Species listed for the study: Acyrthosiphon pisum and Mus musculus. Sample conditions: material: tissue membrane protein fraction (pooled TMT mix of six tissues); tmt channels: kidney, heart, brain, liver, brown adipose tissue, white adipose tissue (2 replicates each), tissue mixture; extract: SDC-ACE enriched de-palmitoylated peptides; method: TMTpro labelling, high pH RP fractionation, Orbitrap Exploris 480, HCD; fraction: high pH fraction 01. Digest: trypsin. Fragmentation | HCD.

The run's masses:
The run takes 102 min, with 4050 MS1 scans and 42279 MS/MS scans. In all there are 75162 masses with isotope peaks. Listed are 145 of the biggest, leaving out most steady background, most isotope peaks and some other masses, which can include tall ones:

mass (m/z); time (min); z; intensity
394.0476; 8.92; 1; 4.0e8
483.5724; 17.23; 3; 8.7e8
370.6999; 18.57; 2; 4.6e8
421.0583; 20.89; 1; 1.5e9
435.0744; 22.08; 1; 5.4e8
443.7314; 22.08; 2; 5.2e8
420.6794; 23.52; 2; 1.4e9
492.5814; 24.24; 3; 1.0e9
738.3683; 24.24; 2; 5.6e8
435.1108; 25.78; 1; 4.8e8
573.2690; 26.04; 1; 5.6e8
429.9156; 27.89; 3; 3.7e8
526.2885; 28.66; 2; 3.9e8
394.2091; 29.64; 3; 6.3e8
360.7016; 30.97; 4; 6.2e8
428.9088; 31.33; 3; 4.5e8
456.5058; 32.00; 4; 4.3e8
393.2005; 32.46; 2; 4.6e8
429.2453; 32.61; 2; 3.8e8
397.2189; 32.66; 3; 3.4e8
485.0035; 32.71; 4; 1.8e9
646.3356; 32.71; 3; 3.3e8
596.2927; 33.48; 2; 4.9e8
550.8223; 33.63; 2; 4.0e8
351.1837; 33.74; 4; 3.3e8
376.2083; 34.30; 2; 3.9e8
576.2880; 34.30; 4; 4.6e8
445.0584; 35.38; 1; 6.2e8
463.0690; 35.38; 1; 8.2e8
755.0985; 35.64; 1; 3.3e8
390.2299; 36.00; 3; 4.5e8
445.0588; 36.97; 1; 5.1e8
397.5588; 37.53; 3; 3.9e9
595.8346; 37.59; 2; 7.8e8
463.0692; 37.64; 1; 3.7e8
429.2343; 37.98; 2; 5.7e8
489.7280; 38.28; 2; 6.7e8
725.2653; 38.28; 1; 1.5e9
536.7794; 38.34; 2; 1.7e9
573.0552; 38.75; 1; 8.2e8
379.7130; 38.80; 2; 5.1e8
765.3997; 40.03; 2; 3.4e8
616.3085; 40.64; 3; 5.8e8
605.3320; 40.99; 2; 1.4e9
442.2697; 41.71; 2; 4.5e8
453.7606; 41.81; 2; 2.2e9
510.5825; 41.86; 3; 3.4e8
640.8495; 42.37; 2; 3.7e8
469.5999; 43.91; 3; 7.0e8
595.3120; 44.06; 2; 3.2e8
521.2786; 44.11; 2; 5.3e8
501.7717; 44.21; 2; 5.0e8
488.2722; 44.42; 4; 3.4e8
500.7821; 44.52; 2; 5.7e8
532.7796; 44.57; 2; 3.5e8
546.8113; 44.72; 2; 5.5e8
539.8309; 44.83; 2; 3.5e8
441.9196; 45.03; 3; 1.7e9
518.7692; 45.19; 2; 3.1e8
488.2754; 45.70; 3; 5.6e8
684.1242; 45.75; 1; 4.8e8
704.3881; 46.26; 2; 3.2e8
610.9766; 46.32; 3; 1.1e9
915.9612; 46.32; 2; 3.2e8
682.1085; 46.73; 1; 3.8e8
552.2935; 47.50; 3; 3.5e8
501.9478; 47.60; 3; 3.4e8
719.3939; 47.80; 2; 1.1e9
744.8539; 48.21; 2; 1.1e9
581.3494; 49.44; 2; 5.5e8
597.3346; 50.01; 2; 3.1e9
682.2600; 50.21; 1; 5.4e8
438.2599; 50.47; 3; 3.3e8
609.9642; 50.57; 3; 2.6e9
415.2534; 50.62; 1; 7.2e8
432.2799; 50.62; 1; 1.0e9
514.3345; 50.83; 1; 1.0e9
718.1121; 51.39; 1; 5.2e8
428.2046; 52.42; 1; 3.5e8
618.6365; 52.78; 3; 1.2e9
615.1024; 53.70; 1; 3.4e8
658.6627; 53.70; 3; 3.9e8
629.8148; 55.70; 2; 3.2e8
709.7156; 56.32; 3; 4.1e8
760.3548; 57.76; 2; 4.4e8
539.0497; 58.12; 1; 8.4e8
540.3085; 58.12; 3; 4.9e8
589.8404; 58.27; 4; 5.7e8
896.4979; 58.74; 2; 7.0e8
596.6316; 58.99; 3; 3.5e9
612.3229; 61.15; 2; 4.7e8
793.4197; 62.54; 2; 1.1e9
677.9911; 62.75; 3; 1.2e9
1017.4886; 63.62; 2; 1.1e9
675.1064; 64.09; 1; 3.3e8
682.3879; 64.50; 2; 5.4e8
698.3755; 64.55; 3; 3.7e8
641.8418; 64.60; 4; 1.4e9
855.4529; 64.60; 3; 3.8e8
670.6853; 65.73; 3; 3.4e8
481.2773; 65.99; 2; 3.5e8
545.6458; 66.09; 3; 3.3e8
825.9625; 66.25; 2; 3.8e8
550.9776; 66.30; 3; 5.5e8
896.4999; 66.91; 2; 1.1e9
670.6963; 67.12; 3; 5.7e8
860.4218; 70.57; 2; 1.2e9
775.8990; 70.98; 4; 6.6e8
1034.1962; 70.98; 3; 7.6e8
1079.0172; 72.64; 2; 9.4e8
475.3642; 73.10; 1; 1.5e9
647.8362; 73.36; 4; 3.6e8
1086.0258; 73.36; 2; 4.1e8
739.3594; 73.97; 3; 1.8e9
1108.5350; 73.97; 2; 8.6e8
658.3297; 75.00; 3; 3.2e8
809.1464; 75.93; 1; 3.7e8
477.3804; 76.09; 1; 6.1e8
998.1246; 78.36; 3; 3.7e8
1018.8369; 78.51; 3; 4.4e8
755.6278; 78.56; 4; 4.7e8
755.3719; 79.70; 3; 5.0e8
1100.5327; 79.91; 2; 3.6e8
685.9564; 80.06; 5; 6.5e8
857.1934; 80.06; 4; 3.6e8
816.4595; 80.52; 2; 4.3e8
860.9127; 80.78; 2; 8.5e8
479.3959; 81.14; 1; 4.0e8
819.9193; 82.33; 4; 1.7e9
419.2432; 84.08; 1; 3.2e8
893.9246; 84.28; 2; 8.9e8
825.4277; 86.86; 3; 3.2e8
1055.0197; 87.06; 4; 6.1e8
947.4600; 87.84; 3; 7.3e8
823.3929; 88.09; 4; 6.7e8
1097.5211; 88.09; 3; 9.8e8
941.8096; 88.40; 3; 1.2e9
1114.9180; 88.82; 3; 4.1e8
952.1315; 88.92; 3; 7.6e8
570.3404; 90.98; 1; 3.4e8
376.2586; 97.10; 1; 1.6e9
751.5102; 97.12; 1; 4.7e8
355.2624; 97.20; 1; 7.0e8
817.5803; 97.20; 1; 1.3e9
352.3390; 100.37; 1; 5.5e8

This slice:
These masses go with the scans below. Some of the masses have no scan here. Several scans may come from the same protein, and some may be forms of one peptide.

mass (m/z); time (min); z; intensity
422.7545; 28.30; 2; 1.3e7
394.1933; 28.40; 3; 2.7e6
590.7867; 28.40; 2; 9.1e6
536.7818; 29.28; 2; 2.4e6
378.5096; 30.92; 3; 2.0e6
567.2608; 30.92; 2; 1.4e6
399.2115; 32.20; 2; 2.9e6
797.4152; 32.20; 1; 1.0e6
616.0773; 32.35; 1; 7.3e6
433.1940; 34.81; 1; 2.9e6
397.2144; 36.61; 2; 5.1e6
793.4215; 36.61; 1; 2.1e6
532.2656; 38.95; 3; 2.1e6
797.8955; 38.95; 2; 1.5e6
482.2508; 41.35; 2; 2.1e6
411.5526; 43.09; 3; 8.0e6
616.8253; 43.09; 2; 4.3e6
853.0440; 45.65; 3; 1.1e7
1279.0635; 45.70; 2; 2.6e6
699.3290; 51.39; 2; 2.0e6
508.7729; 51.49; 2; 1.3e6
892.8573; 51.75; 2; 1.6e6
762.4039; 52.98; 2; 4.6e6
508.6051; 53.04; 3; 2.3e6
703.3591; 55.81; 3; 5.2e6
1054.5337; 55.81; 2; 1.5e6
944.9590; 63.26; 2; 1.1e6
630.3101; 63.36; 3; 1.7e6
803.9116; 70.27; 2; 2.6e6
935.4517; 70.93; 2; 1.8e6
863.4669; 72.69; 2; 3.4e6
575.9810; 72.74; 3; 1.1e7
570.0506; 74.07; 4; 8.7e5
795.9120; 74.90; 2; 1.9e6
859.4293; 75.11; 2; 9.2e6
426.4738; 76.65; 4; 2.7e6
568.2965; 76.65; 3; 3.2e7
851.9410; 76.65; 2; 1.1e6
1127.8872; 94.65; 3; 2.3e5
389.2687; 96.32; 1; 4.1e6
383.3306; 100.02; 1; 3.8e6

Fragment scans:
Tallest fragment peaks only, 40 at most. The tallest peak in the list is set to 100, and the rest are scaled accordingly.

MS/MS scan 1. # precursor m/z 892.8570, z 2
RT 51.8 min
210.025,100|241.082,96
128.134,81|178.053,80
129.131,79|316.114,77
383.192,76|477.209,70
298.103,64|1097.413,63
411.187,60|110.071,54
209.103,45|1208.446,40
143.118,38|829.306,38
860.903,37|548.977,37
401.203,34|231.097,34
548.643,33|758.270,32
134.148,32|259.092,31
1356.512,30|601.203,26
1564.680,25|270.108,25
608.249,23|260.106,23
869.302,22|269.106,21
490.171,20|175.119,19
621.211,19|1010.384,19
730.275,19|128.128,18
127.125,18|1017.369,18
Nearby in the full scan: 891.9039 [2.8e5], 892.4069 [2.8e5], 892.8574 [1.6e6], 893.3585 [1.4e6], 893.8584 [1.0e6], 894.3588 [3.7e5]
Possible peptides: {"EEGLMQSC[+57.0215]NQMHASY": "99%"}
From: Glutamate decarboxylase 2 (Gad2, P48320)
Explained peaks: 477.209 y4; 608.249 y5; 1010.384 y8; 1097.413 y9; 1356.512 y11; 259.092 b2; 316.114 b3; 1208.446 y10-NH3; 241.082 b2-H2O; 298.103 b3-H2O; 411.187 b4-H2O; 231.097 a2; 490.171 QSC[+57.0215]N internal; 110.071 Imm-H

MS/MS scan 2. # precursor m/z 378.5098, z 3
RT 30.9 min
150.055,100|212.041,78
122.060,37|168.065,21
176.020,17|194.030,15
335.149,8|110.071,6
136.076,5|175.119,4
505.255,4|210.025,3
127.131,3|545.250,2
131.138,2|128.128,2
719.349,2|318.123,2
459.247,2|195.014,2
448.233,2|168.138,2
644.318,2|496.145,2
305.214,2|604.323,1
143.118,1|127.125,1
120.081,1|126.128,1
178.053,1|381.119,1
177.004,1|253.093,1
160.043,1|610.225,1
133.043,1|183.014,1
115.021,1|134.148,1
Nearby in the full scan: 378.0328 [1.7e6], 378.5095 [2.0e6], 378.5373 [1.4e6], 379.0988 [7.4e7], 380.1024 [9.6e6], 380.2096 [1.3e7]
Possible peptides: {"NYHDVGIC[+57.0215]R": "90%"}
From: Succinate dehydrogenase [ubiquinone] cytochrome b small subunit, mitochondrial (Sdhd, Q9CXV1)
Explained peaks: 175.119 y1; 335.149 y2; 448.233 y3; 505.255 y4; 604.323 y5; 719.349 y6; 318.123 y2-NH3; 110.071 Imm-H; 133.043 Imm-C(cam); 136.076 Imm-Y

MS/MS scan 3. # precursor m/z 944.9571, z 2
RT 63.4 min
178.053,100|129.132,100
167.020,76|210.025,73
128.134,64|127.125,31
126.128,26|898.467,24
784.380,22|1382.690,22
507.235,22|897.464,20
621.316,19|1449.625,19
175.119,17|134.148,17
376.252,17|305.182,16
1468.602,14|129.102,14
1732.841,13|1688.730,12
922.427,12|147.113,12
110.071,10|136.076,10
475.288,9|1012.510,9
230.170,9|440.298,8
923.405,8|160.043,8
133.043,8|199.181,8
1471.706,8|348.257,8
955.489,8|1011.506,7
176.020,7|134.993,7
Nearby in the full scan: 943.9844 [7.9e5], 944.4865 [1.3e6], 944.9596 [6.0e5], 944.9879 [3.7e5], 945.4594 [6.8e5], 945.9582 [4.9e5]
Possible peptides: {"LIGRPWNEGMLDTAC[+57.0215]R": "90%"}
From: aldehyde oxidase (Aox1, G3X8P9)
Explained peaks: 175.119 y1; 507.235 y4; 923.405 y8; 1449.625 y12; 440.298 b4; 1382.690 b12; 199.181 a2; 133.043 Imm-C(cam)

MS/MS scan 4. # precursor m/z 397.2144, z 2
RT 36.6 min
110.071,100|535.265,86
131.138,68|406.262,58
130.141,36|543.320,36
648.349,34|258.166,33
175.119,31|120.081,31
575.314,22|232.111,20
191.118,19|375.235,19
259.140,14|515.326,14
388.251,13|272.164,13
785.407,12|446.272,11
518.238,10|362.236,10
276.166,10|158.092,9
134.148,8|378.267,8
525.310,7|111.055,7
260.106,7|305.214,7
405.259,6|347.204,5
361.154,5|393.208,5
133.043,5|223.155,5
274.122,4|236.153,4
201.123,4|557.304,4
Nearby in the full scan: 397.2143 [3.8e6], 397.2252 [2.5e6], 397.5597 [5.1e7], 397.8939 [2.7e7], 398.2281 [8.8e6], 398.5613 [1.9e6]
Possible peptides: {"AFEVTAR": "90%", "AEFVATR": "5%"}
From: Villin-1 (Vil1, Q62468)
Explained peaks for the leading candidate: 175.119 y1; 347.204 y3; 446.272 y4; 575.314 y5; 158.092 y1-NH3; 557.304 y5-H2O; 191.118 a2; 120.081 Imm-F

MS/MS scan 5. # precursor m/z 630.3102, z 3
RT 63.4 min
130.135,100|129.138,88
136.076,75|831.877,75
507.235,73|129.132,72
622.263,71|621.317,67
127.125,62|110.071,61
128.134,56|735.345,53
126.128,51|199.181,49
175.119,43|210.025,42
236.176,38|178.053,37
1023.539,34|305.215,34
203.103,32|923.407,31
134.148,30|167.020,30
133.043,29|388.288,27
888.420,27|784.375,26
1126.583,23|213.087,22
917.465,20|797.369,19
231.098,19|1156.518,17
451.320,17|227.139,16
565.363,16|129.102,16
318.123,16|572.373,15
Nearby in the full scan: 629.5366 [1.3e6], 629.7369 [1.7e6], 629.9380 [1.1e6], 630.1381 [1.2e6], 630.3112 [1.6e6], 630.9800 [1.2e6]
The same neutral mass as scan 3, at another charge and at about the same time. Shared peaks include scan 3's y1, y4 and y8.
Possible peptides: {"LIGRPWNEGMLDTAC[+57.0215]R": "99%"}
From: aldehyde oxidase (Aox1, G3X8P9)
Explained peaks: 175.119 y1; 507.235 y4; 622.263 y5; 735.345 y6; 923.407 y8; 831.877 y14++; 888.420 y15++; 1023.539 b9; 318.123 y2-NH3; 199.181 a2; 133.043 Imm-C(cam)

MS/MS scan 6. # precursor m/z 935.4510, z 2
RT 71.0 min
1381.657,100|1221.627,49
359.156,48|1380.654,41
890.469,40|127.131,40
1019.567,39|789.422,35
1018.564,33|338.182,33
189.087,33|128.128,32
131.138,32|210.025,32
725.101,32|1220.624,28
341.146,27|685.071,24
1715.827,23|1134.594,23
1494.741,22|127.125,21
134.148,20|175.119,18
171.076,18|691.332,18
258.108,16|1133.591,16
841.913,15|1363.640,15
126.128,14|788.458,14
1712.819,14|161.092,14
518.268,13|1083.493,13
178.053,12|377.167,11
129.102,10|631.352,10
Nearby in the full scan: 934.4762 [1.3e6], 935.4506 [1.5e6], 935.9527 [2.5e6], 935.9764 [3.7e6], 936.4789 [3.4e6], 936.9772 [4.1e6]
Possible peptides: {"STSTIC[+57.0215]SDKTGTLTQNR": "99%"}
From: Sodium/potassium-transporting ATPase subunit alpha-1 (Atp1a1, Q8VDN2) (or a close relative)
Explained peaks: 175.119 y1; 518.268 y4; 631.352 y5; 789.422 y7; 890.469 y8; 1018.564 y9; 1133.591 y10; 1220.624 y11; 1380.654 y12; 189.087 b2; 377.167 b4; 171.076 b2-H2O; 258.108 b3-H2O; 359.156 b4-H2O; 161.092 a2; 1019.567 y9 13C

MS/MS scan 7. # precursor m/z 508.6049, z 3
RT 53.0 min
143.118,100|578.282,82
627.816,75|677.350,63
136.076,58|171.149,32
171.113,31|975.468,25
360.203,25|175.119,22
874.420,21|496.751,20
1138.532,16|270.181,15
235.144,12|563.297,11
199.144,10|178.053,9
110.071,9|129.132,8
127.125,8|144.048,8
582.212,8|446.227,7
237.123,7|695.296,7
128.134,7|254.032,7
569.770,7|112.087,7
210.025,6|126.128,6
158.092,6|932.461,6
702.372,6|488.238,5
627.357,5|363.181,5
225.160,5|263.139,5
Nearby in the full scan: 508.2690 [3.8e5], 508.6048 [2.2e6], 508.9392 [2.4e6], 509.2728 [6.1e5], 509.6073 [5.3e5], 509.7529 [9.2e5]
Possible peptides: {"GIVVYTGDRTVMGR": "99%"}
From: Sodium/potassium-transporting ATPase subunit alpha-1 (Atp1a1, Q8VDN2)
Explained peaks: 175.119 y1; 363.181 y3; 563.297 y5; 360.203 y6++; 446.227 y8++; 496.751 y9++; 578.282 y10++; 627.816 y11++; 677.350 y12++; 171.113 b2; 270.181 b3; 158.092 y1-NH3; 702.372 y6-NH3; 874.420 y8-NH3; 975.468 y9-NH3; 488.238 y9-NH3++; 1138.532 y10-NH3; 569.770 y10-NH3++; 143.118 a2; 171.149 VV-CO internal; 199.144 VV internal; 235.144 VY-CO internal; 263.139 VY internal; 112.087 Imm-R-NH3; 136.076 Imm-Y

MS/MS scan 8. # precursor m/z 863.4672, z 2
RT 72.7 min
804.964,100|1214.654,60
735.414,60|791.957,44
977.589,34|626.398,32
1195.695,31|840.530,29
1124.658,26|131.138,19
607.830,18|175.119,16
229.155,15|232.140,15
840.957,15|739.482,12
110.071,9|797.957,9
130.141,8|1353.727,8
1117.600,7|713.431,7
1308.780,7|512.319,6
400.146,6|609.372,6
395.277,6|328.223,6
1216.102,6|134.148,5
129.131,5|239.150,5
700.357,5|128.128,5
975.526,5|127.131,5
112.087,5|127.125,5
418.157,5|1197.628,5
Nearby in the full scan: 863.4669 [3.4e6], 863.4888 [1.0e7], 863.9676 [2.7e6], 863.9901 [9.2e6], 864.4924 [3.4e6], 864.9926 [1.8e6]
Possible peptides: {"GGSSEIAFHTIPLIQR": "99%"}
From: All-trans-retinol 13,14-reductase (Retsat, Q64FW2)
Explained peaks: 175.119 y1; 626.398 y5; 739.482 y6; 840.530 y7; 977.589 y8; 1124.658 y9; 1195.695 y10; 1308.780 y11; 418.157 b5; 512.319 y4-NH3; 609.372 y5-NH3; 400.146 b5-H2O; 110.071 Imm-H; 112.087 Imm-R-NH3

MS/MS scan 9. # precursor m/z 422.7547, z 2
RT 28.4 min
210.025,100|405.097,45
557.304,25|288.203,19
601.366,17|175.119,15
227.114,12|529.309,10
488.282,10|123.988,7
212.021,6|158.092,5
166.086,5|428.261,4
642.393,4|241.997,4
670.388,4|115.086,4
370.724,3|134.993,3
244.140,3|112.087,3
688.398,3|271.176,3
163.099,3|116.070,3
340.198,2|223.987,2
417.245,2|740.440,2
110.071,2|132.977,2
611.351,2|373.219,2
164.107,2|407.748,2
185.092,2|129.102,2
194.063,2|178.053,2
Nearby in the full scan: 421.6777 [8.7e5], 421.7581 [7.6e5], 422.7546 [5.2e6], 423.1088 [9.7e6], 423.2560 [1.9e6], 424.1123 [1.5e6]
Possible peptides: {"SRLAELR": "90%"}
Explained peaks: 175.119 y1; 288.203 y2; 417.245 y3; 488.282 y4; 601.366 y5; 244.140 b2; 428.261 b4; 557.304 b5; 670.388 b6; 158.092 y1-NH3; 271.176 y2-NH3; 740.440 y6-NH3; 370.724 y6-NH3++; 227.114 b2-NH3; 340.198 b3-NH3; 529.309 a5; 642.393 a6; 112.087 Imm-R-NH3

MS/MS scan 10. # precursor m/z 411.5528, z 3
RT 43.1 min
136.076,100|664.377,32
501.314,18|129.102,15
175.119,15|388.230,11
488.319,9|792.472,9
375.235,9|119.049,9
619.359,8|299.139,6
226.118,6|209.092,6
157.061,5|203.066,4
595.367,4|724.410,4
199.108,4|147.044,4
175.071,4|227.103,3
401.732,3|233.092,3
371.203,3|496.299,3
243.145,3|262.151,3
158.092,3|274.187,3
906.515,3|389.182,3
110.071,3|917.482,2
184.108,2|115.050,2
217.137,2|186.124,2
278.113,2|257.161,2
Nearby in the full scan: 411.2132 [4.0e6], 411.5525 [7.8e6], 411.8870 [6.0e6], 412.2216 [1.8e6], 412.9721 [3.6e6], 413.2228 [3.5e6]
Possible peptides: {"YYNKYINVR": "99%"}
From: ATP synthase F(0) complex subunit f, mitochondrial (Atp5mf, P56135)
Explained peaks: 175.119 y1; 274.187 y2; 388.230 y3; 501.314 y4; 664.377 y5; 792.472 y6; 906.515 y7; 158.092 y1-NH3; 257.161 y2-NH3; 371.203 y3-NH3; 299.139 a2; 243.145 NK internal; 278.113 YN internal; 136.076 Imm-Y

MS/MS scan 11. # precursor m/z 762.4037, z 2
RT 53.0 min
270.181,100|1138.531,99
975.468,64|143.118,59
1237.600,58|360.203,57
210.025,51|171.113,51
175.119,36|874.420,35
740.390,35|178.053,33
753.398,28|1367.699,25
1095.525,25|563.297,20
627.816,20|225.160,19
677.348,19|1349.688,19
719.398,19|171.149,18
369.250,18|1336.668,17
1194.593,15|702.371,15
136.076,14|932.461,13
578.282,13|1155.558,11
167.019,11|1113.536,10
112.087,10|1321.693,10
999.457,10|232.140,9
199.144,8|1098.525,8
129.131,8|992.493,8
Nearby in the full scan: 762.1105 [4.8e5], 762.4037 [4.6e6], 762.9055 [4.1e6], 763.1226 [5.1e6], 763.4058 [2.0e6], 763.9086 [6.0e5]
The same neutral mass as scan 7, in a different charge state and at about the same time. Recurring here: scan 7's b2, b3, y1, y5, y10++, y11++ and y12++.
Possible peptides: {"GIVVYTGDRTVMGR": "99%"}
From: Sodium/potassium-transporting ATPase subunit alpha-1 (Atp1a1, Q8VDN2)
Explained peaks: 175.119 y1; 232.140 y2; 563.297 y5; 719.398 y6; 992.493 y9; 1155.558 y10; 578.282 y10++; 627.816 y11++; 677.348 y12++; 171.113 b2; 270.181 b3; 369.250 b4; 1349.688 b13; 702.371 y6-NH3; 874.420 y8-NH3; 975.468 y9-NH3; 1138.531 y10-NH3; 1237.600 y11-NH3; 1336.668 y12-NH3; 143.118 a2; 1321.693 a13; 753.398 precursor-H2O++; 171.149 VV-CO internal; 199.144 VV internal; 112.087 Imm-R-NH3; 136.076 Imm-Y

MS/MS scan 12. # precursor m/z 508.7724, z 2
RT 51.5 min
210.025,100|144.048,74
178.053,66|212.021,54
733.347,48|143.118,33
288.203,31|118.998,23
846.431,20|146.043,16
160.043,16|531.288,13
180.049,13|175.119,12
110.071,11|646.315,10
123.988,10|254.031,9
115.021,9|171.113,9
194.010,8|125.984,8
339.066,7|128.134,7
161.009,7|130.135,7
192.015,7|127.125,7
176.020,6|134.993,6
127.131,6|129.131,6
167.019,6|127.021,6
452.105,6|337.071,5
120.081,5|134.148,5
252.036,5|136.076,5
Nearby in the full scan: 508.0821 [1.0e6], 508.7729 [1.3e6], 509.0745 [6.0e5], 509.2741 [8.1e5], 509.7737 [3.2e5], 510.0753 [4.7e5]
Possible peptides: {"GLLSDQDLR": "99%"}
From: DnaJ homolog subfamily C member 30, mitochondrial (Dnajc30, P59041)
Explained peaks: 175.119 y1; 288.203 y2; 531.288 y4; 646.315 y5; 733.347 y6; 846.431 y7; 171.113 b2; 143.118 a2

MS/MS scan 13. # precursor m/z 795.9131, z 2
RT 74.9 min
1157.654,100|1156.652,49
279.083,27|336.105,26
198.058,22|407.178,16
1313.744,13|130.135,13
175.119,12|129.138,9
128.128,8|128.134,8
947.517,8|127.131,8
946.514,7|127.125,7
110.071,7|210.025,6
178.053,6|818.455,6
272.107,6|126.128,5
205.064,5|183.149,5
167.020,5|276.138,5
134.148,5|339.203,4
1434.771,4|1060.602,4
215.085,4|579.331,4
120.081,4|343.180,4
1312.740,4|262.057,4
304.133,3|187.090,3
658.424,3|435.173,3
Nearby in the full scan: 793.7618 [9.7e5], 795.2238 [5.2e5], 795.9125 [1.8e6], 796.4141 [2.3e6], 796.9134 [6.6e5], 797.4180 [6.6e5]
Possible peptides: {"M[+15.9949]MGVPLQC[+57.0215]SALLVR": "50%", "MM[+15.9949]GVPLQC[+57.0215]SALLVR": "50%"}
From: Glutamate decarboxylase 2 (Gad2, P48320)
Explained peaks for the leading candidate: 175.119 y1; 658.424 y6; 818.455 y7; 946.514 y8; 1156.652 y10; 1312.740 y12; 279.083 b2; 336.105 b3; 435.173 b4; 215.085 b2-CH4SO; 272.107 b3-CH4SO; 407.178 a4; 339.203 PLQ internal; 947.517 y8 13C

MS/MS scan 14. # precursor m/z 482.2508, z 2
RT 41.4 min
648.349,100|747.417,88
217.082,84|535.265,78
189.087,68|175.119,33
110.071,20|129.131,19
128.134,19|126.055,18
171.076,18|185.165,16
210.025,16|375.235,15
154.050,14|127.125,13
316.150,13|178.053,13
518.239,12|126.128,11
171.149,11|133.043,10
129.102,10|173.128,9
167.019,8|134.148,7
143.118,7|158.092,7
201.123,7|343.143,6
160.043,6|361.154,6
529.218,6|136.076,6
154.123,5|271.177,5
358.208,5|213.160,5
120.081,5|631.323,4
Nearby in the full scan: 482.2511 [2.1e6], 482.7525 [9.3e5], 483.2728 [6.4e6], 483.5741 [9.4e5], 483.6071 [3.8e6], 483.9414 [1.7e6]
Possible peptides: {"SEVIC[+57.0215]SIR": "99%"}
From: Tyrosine-protein phosphatase non-receptor type 3 (Ptpn3, A2ALK8)
Explained peaks: 175.119 y1; 375.235 y3; 535.265 y4; 648.349 y5; 747.417 y6; 217.082 b2; 316.150 b3; 158.092 y1-NH3; 271.177 y2-NH3; 358.208 y3-NH3; 518.239 y4-NH3; 631.323 y5-NH3; 189.087 a2; 173.128 SI-CO internal; 185.165 VI-CO internal; 201.123 SI internal; 213.160 VI internal; 343.143 IC[+57.0215]S-H2O internal; 361.154 IC[+57.0215]S internal; 133.043 Imm-C(cam)

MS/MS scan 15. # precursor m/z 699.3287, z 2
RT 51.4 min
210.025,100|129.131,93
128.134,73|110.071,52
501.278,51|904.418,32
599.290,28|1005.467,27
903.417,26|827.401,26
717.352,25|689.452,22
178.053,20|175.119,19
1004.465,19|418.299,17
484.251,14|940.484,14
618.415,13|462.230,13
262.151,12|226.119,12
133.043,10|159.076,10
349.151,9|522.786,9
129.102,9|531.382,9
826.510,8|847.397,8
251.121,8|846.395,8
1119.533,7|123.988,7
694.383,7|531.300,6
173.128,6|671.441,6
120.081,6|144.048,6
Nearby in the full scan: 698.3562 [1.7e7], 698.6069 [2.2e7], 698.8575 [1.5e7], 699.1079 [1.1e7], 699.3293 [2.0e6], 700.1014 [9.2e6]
Possible peptides: {"[-17.0265]-QVSC[+57.0215]LEVHAESR": "99%"}
From: Cytosolic phospholipase A2 epsilon (Pla2g4e, Q50L42)
Explained peaks: 175.119 y1; 262.151 y2; 462.230 y4; 599.290 y5; 827.401 y7; 940.484 y8; 110.071 Imm-H; 133.043 Imm-C(cam)

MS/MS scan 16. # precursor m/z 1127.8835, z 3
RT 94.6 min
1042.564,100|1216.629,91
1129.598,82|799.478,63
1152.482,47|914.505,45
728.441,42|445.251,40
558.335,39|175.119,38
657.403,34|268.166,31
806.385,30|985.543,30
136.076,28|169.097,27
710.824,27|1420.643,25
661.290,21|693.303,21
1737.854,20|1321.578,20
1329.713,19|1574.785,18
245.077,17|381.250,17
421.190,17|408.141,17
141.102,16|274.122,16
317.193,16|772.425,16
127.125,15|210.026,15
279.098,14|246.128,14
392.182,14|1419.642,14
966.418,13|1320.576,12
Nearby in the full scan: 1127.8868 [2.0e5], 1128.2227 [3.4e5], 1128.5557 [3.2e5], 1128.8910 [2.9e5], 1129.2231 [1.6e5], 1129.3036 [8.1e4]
Possible peptides: {"C[+57.0215]LFGSQIC[+57.0215]GEPAVLLYDELSSGADAAVIQAAR": "99%"}
From: Sortilin-related receptor (Sorl1, O88307)
Explained peaks: 175.119 y1; 317.193 y3; 445.251 y4; 558.335 y5; 657.403 y6; 728.441 y7; 799.478 y8; 914.505 y9; 985.543 y10; 1042.564 y11; 1129.598 y12; 1216.629 y13; 1329.713 y14; 274.122 b2; 421.190 b3; 693.303 b6; 806.385 b7; 966.418 b8; 1152.482 b10; 1320.576 b12; 1419.642 b13; 246.128 a2; 141.102 PA-CO internal; 169.097 PA internal; 245.077 DE internal; 268.166 PAV internal; 279.098 YD internal; 381.250 PAVL internal; 392.182 LYD internal; 408.141 YDE internal; 136.076 Imm-Y; 1321.578 b12 13C

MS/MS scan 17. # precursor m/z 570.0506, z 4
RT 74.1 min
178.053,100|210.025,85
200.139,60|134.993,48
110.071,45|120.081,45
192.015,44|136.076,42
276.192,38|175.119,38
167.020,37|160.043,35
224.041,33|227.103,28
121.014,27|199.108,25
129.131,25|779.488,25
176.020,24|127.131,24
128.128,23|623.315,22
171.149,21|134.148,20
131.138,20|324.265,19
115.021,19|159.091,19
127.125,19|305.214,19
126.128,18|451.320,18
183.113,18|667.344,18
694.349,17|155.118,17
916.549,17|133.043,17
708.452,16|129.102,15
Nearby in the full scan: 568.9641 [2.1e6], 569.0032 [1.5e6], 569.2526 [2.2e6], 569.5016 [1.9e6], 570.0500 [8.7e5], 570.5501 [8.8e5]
Possible peptides: {"NLPEYTLLC[+57.0215]QEHAAVLLHR": "90%"}
From: Integrator complex subunit 1 (Ints1, Q6P4S8)
Explained peaks: 175.119 y1; 708.452 y6; 779.488 y7; 916.549 y8; 667.344 y11++; 200.139 a2; 110.071 Imm-H; 133.043 Imm-C(cam); 136.076 Imm-Y

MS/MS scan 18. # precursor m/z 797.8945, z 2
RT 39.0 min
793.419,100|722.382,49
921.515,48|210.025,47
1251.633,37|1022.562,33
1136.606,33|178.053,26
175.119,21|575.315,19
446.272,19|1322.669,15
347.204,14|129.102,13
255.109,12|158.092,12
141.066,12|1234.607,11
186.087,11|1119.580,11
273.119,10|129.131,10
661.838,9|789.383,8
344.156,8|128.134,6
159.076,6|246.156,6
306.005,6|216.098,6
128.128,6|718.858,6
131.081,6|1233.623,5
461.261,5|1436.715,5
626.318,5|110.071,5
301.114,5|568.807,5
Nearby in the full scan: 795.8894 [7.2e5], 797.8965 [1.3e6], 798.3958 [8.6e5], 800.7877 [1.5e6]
Against scan 4, this peptide measures about 801.36 Da heavier. The peaks in common include that scan's y1, y3, y4 and y5.
Possible peptides: {"GTNADNTKAFEVTAR": "99%"}
From: Villin-1 (Vil1, Q62468)
Explained peaks: 175.119 y1; 246.156 y2; 347.204 y3; 446.272 y4; 575.315 y5; 722.382 y6; 793.419 y7; 921.515 y8; 461.261 y8++; 1022.562 y9; 1136.606 y10; 568.807 y10++; 1251.633 y11; 626.318 y11++; 1322.669 y12; 661.838 y12++; 1436.715 y13; 718.858 y13++; 159.076 b2; 273.119 b3; 344.156 b4; 158.092 y1-NH3; 1119.580 y10-NH3; 1233.623 y11-H2O; 1234.607 y11-NH3; 141.066 b2-H2O; 255.109 b3-H2O; 131.081 a2; 789.383 precursor-NH3++; 186.087 NA internal; 216.098 TN internal; 301.114 NAD internal

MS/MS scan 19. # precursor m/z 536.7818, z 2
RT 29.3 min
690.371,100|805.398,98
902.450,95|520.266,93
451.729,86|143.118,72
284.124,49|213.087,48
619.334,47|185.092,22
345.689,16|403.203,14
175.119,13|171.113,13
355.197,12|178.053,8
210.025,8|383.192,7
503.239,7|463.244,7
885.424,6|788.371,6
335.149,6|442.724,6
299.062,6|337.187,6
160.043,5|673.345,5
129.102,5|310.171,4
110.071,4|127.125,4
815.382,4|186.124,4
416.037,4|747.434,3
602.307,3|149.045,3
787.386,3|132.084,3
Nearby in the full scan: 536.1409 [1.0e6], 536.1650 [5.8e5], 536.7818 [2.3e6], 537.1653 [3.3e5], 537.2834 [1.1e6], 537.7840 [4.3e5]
Possible peptides: {"AVPDAVGKC[+57.0215]R": "99%"}
From: Sodium/potassium-transporting ATPase subunit alpha-1 (Atp1a1, Q8VDN2) (or a close relative)
Explained peaks: 175.119 y1; 335.149 y2; 463.244 y3; 520.266 y4; 619.334 y5; 310.171 y5++; 690.371 y6; 345.689 y6++; 805.398 y7; 403.203 y7++; 902.450 y8; 451.729 y8++; 171.113 b2; 383.192 b4; 503.239 y4-NH3; 602.307 y5-NH3; 673.345 y6-NH3; 787.386 y7-H2O; 788.371 y7-NH3; 885.424 y8-NH3; 442.724 y8-H2O++; 143.118 a2; 355.197 a4; 185.092 PD-CO internal; 186.124 GK internal; 213.087 PD internal; 284.124 PDA internal

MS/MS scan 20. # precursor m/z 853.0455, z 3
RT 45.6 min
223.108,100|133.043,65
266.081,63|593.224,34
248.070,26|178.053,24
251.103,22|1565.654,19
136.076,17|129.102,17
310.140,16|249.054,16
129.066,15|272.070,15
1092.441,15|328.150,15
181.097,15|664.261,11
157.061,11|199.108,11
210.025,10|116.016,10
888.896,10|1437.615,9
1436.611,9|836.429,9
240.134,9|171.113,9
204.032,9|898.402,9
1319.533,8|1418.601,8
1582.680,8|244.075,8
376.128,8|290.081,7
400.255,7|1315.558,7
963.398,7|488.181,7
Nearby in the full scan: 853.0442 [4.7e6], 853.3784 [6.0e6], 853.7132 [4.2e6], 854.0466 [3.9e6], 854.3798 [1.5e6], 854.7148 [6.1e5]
Possible peptides: {"SYSC[+57.0215]QVTHEGSTVEKTVAPTEC[+57.0215]S": "90%"}
From: IgL2 (IGLC2, A0A4E9FSP6)
Explained peaks: 266.081 y2; 593.224 y5; 664.261 y6; 251.103 b2; 963.398 b8; 1092.441 b9; 1436.611 b13; 1565.654 b14; 248.070 y2-H2O; 1319.533 b12-H2O; 1418.601 b13-H2O; 888.896 b16-H2O++; 223.108 a2; 310.140 a3; 171.113 VA internal; 181.097 PT-H2O internal; 199.108 PT internal; 272.070 EC[+57.0215]-H2O internal; 290.081 EC[+57.0215] internal; 328.150 PTE internal; 376.128 SC[+57.0215]Q internal; 400.255 KTVA internal; 488.181 PTEC[+57.0215] internal; 133.043 Imm-C(cam); 136.076 Imm-Y; 1437.615 b13 13C

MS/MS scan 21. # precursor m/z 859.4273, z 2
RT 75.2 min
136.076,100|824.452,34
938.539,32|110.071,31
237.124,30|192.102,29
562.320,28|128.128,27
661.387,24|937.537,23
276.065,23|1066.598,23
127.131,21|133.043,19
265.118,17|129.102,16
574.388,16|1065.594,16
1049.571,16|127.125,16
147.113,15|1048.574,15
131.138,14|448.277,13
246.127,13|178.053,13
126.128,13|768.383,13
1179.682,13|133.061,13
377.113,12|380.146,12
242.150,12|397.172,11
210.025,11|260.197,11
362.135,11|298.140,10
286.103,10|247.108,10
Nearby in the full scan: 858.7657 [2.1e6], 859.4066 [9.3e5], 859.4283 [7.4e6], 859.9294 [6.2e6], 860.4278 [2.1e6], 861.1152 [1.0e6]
Possible peptides: {"YTDC[+57.0215]LQLYVNSTLK": "99%"}
From: Reticulon-1 (Rtn1, Q8K0T0)
Explained peaks: 147.113 y1; 260.197 y2; 448.277 y4; 562.320 y5; 661.387 y6; 824.452 y7; 937.537 y8; 1065.594 y9; 265.118 b2; 380.146 b3; 129.102 y1-H2O; 1048.574 y9-NH3; 247.108 b2-H2O; 362.135 b3-H2O; 237.124 a2; 242.150 LQ internal; 276.065 DC[+57.0215] internal; 377.113 TDC[+57.0215] internal; 133.043 Imm-C(cam); 136.076 Imm-Y; 1049.571 y9-NH3 13C

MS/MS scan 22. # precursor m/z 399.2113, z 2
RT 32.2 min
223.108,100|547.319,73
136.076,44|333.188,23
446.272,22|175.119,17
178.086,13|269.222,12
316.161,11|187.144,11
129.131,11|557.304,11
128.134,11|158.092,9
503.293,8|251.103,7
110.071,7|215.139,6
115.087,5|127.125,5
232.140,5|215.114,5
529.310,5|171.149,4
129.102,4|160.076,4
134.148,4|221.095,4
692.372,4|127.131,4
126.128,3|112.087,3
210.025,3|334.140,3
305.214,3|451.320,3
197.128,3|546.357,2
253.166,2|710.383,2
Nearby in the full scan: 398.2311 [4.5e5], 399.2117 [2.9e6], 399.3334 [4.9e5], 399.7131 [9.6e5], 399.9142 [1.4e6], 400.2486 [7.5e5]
Possible peptides: {"SYTLTGR": "99%"}
From: ATP synthase F(0) complex subunit k, mitochondrial (Atp5mk, Q78IK2)
Explained peaks: 175.119 y1; 232.140 y2; 333.188 y3; 446.272 y4; 547.319 y5; 710.383 y6; 251.103 b2; 158.092 y1-NH3; 215.114 y2-NH3; 316.161 y3-NH3; 529.310 y5-H2O; 692.372 y6-H2O; 334.140 b3-H2O; 223.108 a2; 187.144 TL-CO internal; 197.128 TL-H2O internal; 215.139 TL internal; 112.087 Imm-R-NH3; 136.076 Imm-Y

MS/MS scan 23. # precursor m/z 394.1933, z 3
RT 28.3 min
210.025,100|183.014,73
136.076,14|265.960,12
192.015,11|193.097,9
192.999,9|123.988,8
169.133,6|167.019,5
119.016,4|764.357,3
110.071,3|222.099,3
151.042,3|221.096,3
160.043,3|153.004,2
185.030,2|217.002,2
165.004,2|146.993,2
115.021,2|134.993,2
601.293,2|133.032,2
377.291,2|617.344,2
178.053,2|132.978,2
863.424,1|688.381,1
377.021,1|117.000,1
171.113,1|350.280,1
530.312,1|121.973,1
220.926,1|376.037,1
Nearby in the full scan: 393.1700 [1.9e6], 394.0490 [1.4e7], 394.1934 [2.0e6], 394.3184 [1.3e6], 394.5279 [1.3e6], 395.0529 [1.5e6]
Possible peptides: {"GYPVYSHTEK": "90%"}
From: Glycine N-acyltransferase (Glyat, Q91XE0)
Explained peaks: 601.293 y5; 764.357 y6; 863.424 y7; 221.096 b2; 193.097 a2; 110.071 Imm-H; 136.076 Imm-Y

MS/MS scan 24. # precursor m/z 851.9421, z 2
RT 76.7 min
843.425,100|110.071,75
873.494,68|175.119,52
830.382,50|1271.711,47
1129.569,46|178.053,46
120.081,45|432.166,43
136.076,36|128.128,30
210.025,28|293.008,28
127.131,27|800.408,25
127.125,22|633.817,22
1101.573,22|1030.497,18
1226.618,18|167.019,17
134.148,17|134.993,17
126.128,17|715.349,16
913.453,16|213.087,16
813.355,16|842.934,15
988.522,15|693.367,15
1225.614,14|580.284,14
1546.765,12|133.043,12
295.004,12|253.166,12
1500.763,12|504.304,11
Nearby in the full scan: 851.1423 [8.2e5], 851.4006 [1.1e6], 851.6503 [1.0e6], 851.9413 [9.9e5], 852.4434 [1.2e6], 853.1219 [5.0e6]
Possible peptides: {"RC[+57.0215]DGLIDSLVHYVR": "99%"}
From: Plakophilin-2 (Pkp2, Q9CQ73)
Explained peaks: 175.119 y1; 873.494 y7; 988.522 y8; 1271.711 y11; 1546.765 y13; 432.166 b3; 715.349 b6; 830.382 b7; 1030.497 b9; 1129.569 b10; 633.817 b11++; 813.355 b7-NH3; 1101.573 a10; 842.934 precursor-H2O++; 843.425 precursor-NH3++; 110.071 Imm-H; 133.043 Imm-C(cam); 136.076 Imm-Y

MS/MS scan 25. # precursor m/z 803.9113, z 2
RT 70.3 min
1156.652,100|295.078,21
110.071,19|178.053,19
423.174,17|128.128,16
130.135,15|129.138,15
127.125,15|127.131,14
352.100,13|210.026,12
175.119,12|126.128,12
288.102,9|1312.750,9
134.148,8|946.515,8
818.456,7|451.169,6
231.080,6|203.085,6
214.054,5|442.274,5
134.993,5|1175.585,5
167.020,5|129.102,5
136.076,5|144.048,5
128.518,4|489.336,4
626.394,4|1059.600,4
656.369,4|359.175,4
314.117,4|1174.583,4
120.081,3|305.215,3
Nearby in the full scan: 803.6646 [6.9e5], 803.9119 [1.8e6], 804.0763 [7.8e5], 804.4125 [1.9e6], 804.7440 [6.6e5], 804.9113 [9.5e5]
Possible peptides: {"M[+15.9949]M[+15.9949]GVPLQC[+57.0215]SALLVR": "99%"}
From: Glutamate decarboxylase 2 (Gad2, P48320)
Explained peaks: 175.119 y1; 818.456 y7; 946.515 y8; 1059.600 y9; 1156.652 y10; 1312.750 y12; 295.078 b2; 352.100 b3; 451.169 b4; 231.080 b2-CH4SO; 288.102 b3-CH4SO; 423.174 a4

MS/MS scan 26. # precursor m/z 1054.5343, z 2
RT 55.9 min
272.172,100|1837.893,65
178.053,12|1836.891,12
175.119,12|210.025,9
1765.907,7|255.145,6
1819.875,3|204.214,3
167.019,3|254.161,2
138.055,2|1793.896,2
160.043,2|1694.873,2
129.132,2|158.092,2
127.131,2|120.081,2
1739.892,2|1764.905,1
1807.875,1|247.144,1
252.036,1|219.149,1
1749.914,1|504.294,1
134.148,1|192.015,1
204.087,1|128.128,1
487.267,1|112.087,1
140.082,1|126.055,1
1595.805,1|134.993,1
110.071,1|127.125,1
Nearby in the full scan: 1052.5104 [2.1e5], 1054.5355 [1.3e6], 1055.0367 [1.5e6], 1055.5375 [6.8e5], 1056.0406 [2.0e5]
Possible peptides: {"FVTRVNMSGVSSSNGVVDPR": "60%", "anything else": "40%"}
From: Ubiquitin-conjugating enzyme E2 variant 1 (Ube2v1, Q9CZY3), if the peptide is right
Explained peaks: 175.119 y1; 272.172 y2; 247.144 b2; 504.294 b4; 1836.891 b18; 158.092 y1-NH3; 254.161 y2-H2O; 255.145 y2-NH3; 487.267 b4-NH3; 1819.875 b18-NH3; 219.149 a2; 112.087 Imm-R-NH3; 120.081 Imm-F

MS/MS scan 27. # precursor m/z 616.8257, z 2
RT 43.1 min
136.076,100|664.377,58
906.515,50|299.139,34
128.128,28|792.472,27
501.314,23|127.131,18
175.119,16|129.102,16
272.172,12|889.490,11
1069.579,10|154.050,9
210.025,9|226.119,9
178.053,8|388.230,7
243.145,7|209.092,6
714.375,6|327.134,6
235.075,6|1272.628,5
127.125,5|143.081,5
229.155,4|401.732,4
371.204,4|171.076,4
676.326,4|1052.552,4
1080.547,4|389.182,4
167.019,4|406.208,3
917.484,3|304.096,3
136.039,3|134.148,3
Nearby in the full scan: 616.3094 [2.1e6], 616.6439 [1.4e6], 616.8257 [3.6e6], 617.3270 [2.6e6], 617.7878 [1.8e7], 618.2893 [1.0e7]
Same neutral mass as scan 10, at another charge and at about the same time. The peaks in common include that scan's y1, y3, y4, y5, y6 and y7.
Possible peptides: {"YYNKYINVR": "99%"}
From: ATP synthase F(0) complex subunit f, mitochondrial (Atp5mf, P56135)
Explained peaks: 175.119 y1; 388.230 y3; 501.314 y4; 664.377 y5; 792.472 y6; 906.515 y7; 1069.579 y8; 327.134 b2; 371.204 y3-NH3; 889.490 y7-NH3; 1052.552 y8-NH3; 299.139 a2; 243.145 NK internal; 406.208 YNK internal; 136.076 Imm-Y

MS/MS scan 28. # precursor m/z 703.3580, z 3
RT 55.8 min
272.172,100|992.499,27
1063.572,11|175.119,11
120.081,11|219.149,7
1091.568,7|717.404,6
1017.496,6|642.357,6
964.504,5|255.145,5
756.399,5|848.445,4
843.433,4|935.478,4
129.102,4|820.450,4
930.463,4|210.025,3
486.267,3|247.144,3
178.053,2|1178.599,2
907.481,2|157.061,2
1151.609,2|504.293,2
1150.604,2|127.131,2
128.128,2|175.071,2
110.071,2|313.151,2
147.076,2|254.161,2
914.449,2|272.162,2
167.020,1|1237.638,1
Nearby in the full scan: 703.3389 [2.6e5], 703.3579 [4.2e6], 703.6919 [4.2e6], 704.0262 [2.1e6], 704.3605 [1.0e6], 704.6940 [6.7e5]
Possible peptides: {"FVTRVNMSGVSSSNGVVDPR": "99%"}
From: Ubiquitin-conjugating enzyme E2 variant 1 (Ube2v1, Q9CZY3)
Explained peaks: 175.119 y1; 272.172 y2; 486.267 y4; 642.357 y6; 756.399 y7; 843.433 y8; 930.463 y9; 1017.496 y10; 247.144 b2; 504.293 b4; 717.404 b6; 848.445 b7; 935.478 b8; 992.499 b9; 1091.568 b10; 1178.599 b11; 254.161 y2-H2O; 255.145 y2-NH3; 219.149 a2; 820.450 a7; 907.481 a8; 964.504 a9; 1063.572 a10; 1150.604 a11; 147.076 SS-CO internal; 157.061 SS-H2O internal; 175.071 SS internal; 120.081 Imm-F; 1151.609 a11 13C

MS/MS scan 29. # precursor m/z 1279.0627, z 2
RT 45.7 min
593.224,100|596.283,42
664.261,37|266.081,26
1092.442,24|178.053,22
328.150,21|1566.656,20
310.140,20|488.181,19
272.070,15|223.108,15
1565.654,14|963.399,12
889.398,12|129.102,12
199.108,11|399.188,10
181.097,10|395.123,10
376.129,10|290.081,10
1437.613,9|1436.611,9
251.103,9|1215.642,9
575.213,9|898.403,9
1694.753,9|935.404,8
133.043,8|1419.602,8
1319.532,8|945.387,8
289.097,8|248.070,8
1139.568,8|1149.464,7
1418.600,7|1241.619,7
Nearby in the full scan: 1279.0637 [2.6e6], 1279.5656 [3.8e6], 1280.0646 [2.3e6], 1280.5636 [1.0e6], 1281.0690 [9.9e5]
Same neutral mass as scan 20, at another charge and at about the same time. Recurring here: scan 20's b2, b8, b9, b13, b14, y2, y5 and y6.
Possible peptides: {"SYSC[+57.0215]QVTHEGSTVEKTVAPTEC[+57.0215]S": "90%"}
From: IgL2 (IGLC2, A0A4E9FSP6)
Explained peaks: 266.081 y2; 395.123 y3; 593.224 y5; 664.261 y6; 251.103 b2; 963.399 b8; 1092.442 b9; 1149.464 b10; 1436.611 b13; 1565.654 b14; 248.070 y2-H2O; 575.213 y5-H2O; 945.387 b8-H2O; 1319.532 b12-H2O; 1418.600 b13-H2O; 223.108 a2; 310.140 a3; 935.404 a8; 181.097 PT-H2O internal; 199.108 PT internal; 272.070 EC[+57.0215]-H2O internal; 289.097 C[+57.0215]Q internal; 290.081 EC[+57.0215] internal; 328.150 PTE internal; 376.129 SC[+57.0215]Q internal; 399.188 APTE internal; 488.181 PTEC[+57.0215] internal; 133.043 Imm-C(cam); 1419.602 b13-H2O 13C; 1437.613 b13 13C; 1566.656 b14 13C

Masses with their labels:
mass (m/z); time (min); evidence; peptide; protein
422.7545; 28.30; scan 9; SRLAELR; -
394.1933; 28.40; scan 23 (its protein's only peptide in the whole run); GYPVYSHTEK; Glyat (rests on one peptide)
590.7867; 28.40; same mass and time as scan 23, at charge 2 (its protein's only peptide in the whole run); GYPVYSHTEK; Glyat (rests on one peptide)
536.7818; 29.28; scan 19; AVPDAVGKC[+57.0215]R; Atp1a1 (or a close relative)
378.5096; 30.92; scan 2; NYHDVGIC[+57.0215]R; Sdhd
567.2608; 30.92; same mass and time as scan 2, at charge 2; NYHDVGIC[+57.0215]R; Sdhd
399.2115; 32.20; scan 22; SYTLTGR; Atp5mk
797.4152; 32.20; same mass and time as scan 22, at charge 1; SYTLTGR; Atp5mk
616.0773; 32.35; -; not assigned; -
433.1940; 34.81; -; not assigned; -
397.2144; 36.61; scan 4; AFEVTAR; Vil1
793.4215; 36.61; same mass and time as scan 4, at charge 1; AFEVTAR; Vil1
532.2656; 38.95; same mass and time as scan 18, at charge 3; GTNADNTKAFEVTAR; Vil1
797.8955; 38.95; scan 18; GTNADNTKAFEVTAR; Vil1
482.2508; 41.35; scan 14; SEVIC[+57.0215]SIR; Ptpn3
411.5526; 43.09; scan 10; YYNKYINVR; Atp5mf
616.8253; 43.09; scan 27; YYNKYINVR; Atp5mf
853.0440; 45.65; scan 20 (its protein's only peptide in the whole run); SYSC[+57.0215]QVTHEGSTVEKTVAPTEC[+57.0215]S; IGLC2 (rests on one peptide)
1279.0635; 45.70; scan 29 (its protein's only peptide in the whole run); SYSC[+57.0215]QVTHEGSTVEKTVAPTEC[+57.0215]S; IGLC2 (rests on one peptide)
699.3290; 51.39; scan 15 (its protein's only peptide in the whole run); [-17.0265]-QVSC[+57.0215]LEVHAESR; Pla2g4e (rests on one peptide)
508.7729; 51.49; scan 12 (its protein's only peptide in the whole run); GLLSDQDLR; Dnajc30 (rests on one peptide)
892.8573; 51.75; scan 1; EEGLMQSC[+57.0215]NQMHASY; Gad2
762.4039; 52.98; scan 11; GIVVYTGDRTVMGR; Atp1a1
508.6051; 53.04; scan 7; GIVVYTGDRTVMGR; Atp1a1
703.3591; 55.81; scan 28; FVTRVNMSGVSSSNGVVDPR; Ube2v1
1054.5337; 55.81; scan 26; FVTRVNMSGVSSSNGVVDPR (uncertain); Ube2v1, if the peptide is right
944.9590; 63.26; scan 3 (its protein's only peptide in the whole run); LIGRPWNEGMLDTAC[+57.0215]R; Aox1 (rests on one peptide)
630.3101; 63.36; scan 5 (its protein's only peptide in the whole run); LIGRPWNEGMLDTAC[+57.0215]R; Aox1 (rests on one peptide)
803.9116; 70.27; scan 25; M[+15.9949]M[+15.9949]GVPLQC[+57.0215]SALLVR; Gad2
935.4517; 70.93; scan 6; STSTIC[+57.0215]SDKTGTLTQNR; Atp1a1 (or a close relative)
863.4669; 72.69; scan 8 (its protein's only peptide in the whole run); GGSSEIAFHTIPLIQR; Retsat (rests on one peptide)
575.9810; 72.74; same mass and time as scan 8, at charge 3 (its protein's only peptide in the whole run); GGSSEIAFHTIPLIQR; Retsat (rests on one peptide)
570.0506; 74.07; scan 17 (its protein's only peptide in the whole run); NLPEYTLLC[+57.0215]QEHAAVLLHR; Ints1 (rests on one peptide)
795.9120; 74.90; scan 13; M[+15.9949]MGVPLQC[+57.0215]SALLVR (site uncertain); Gad2
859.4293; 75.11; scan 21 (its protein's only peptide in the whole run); YTDC[+57.0215]LQLYVNSTLK; Rtn1 (rests on one peptide)
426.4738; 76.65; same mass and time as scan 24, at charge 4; RC[+57.0215]DGLIDSLVHYVR; Pkp2
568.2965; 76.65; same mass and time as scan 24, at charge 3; RC[+57.0215]DGLIDSLVHYVR; Pkp2
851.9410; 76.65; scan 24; RC[+57.0215]DGLIDSLVHYVR; Pkp2
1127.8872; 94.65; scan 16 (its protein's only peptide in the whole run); C[+57.0215]LFGSQIC[+57.0215]GEPAVLLYDELSSGADAAVIQAAR; Sorl1 (rests on one peptide)
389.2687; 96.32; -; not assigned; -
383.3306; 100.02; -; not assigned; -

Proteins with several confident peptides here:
- Scans 1, 13 and 25: 2 peptides of Glutamate decarboxylase 2 (Gad2, P48320). These scans cover residues 397-425 of its 585 residues.
- Scans 4 and 18: 2 peptides of Villin-1 (Vil1, Q62468). These scans cover residues 522-536 of its 827 residues.
- Scans 6, 7, 11 and 19: 3 peptides of Sodium/potassium-transporting ATPase subunit alpha-1 (Atp1a1, Q8VDN2). These scans cover residues 256-269, 369-385 and 598-607 of its 1023 residues. 2 of the peptides could also come from a close relative.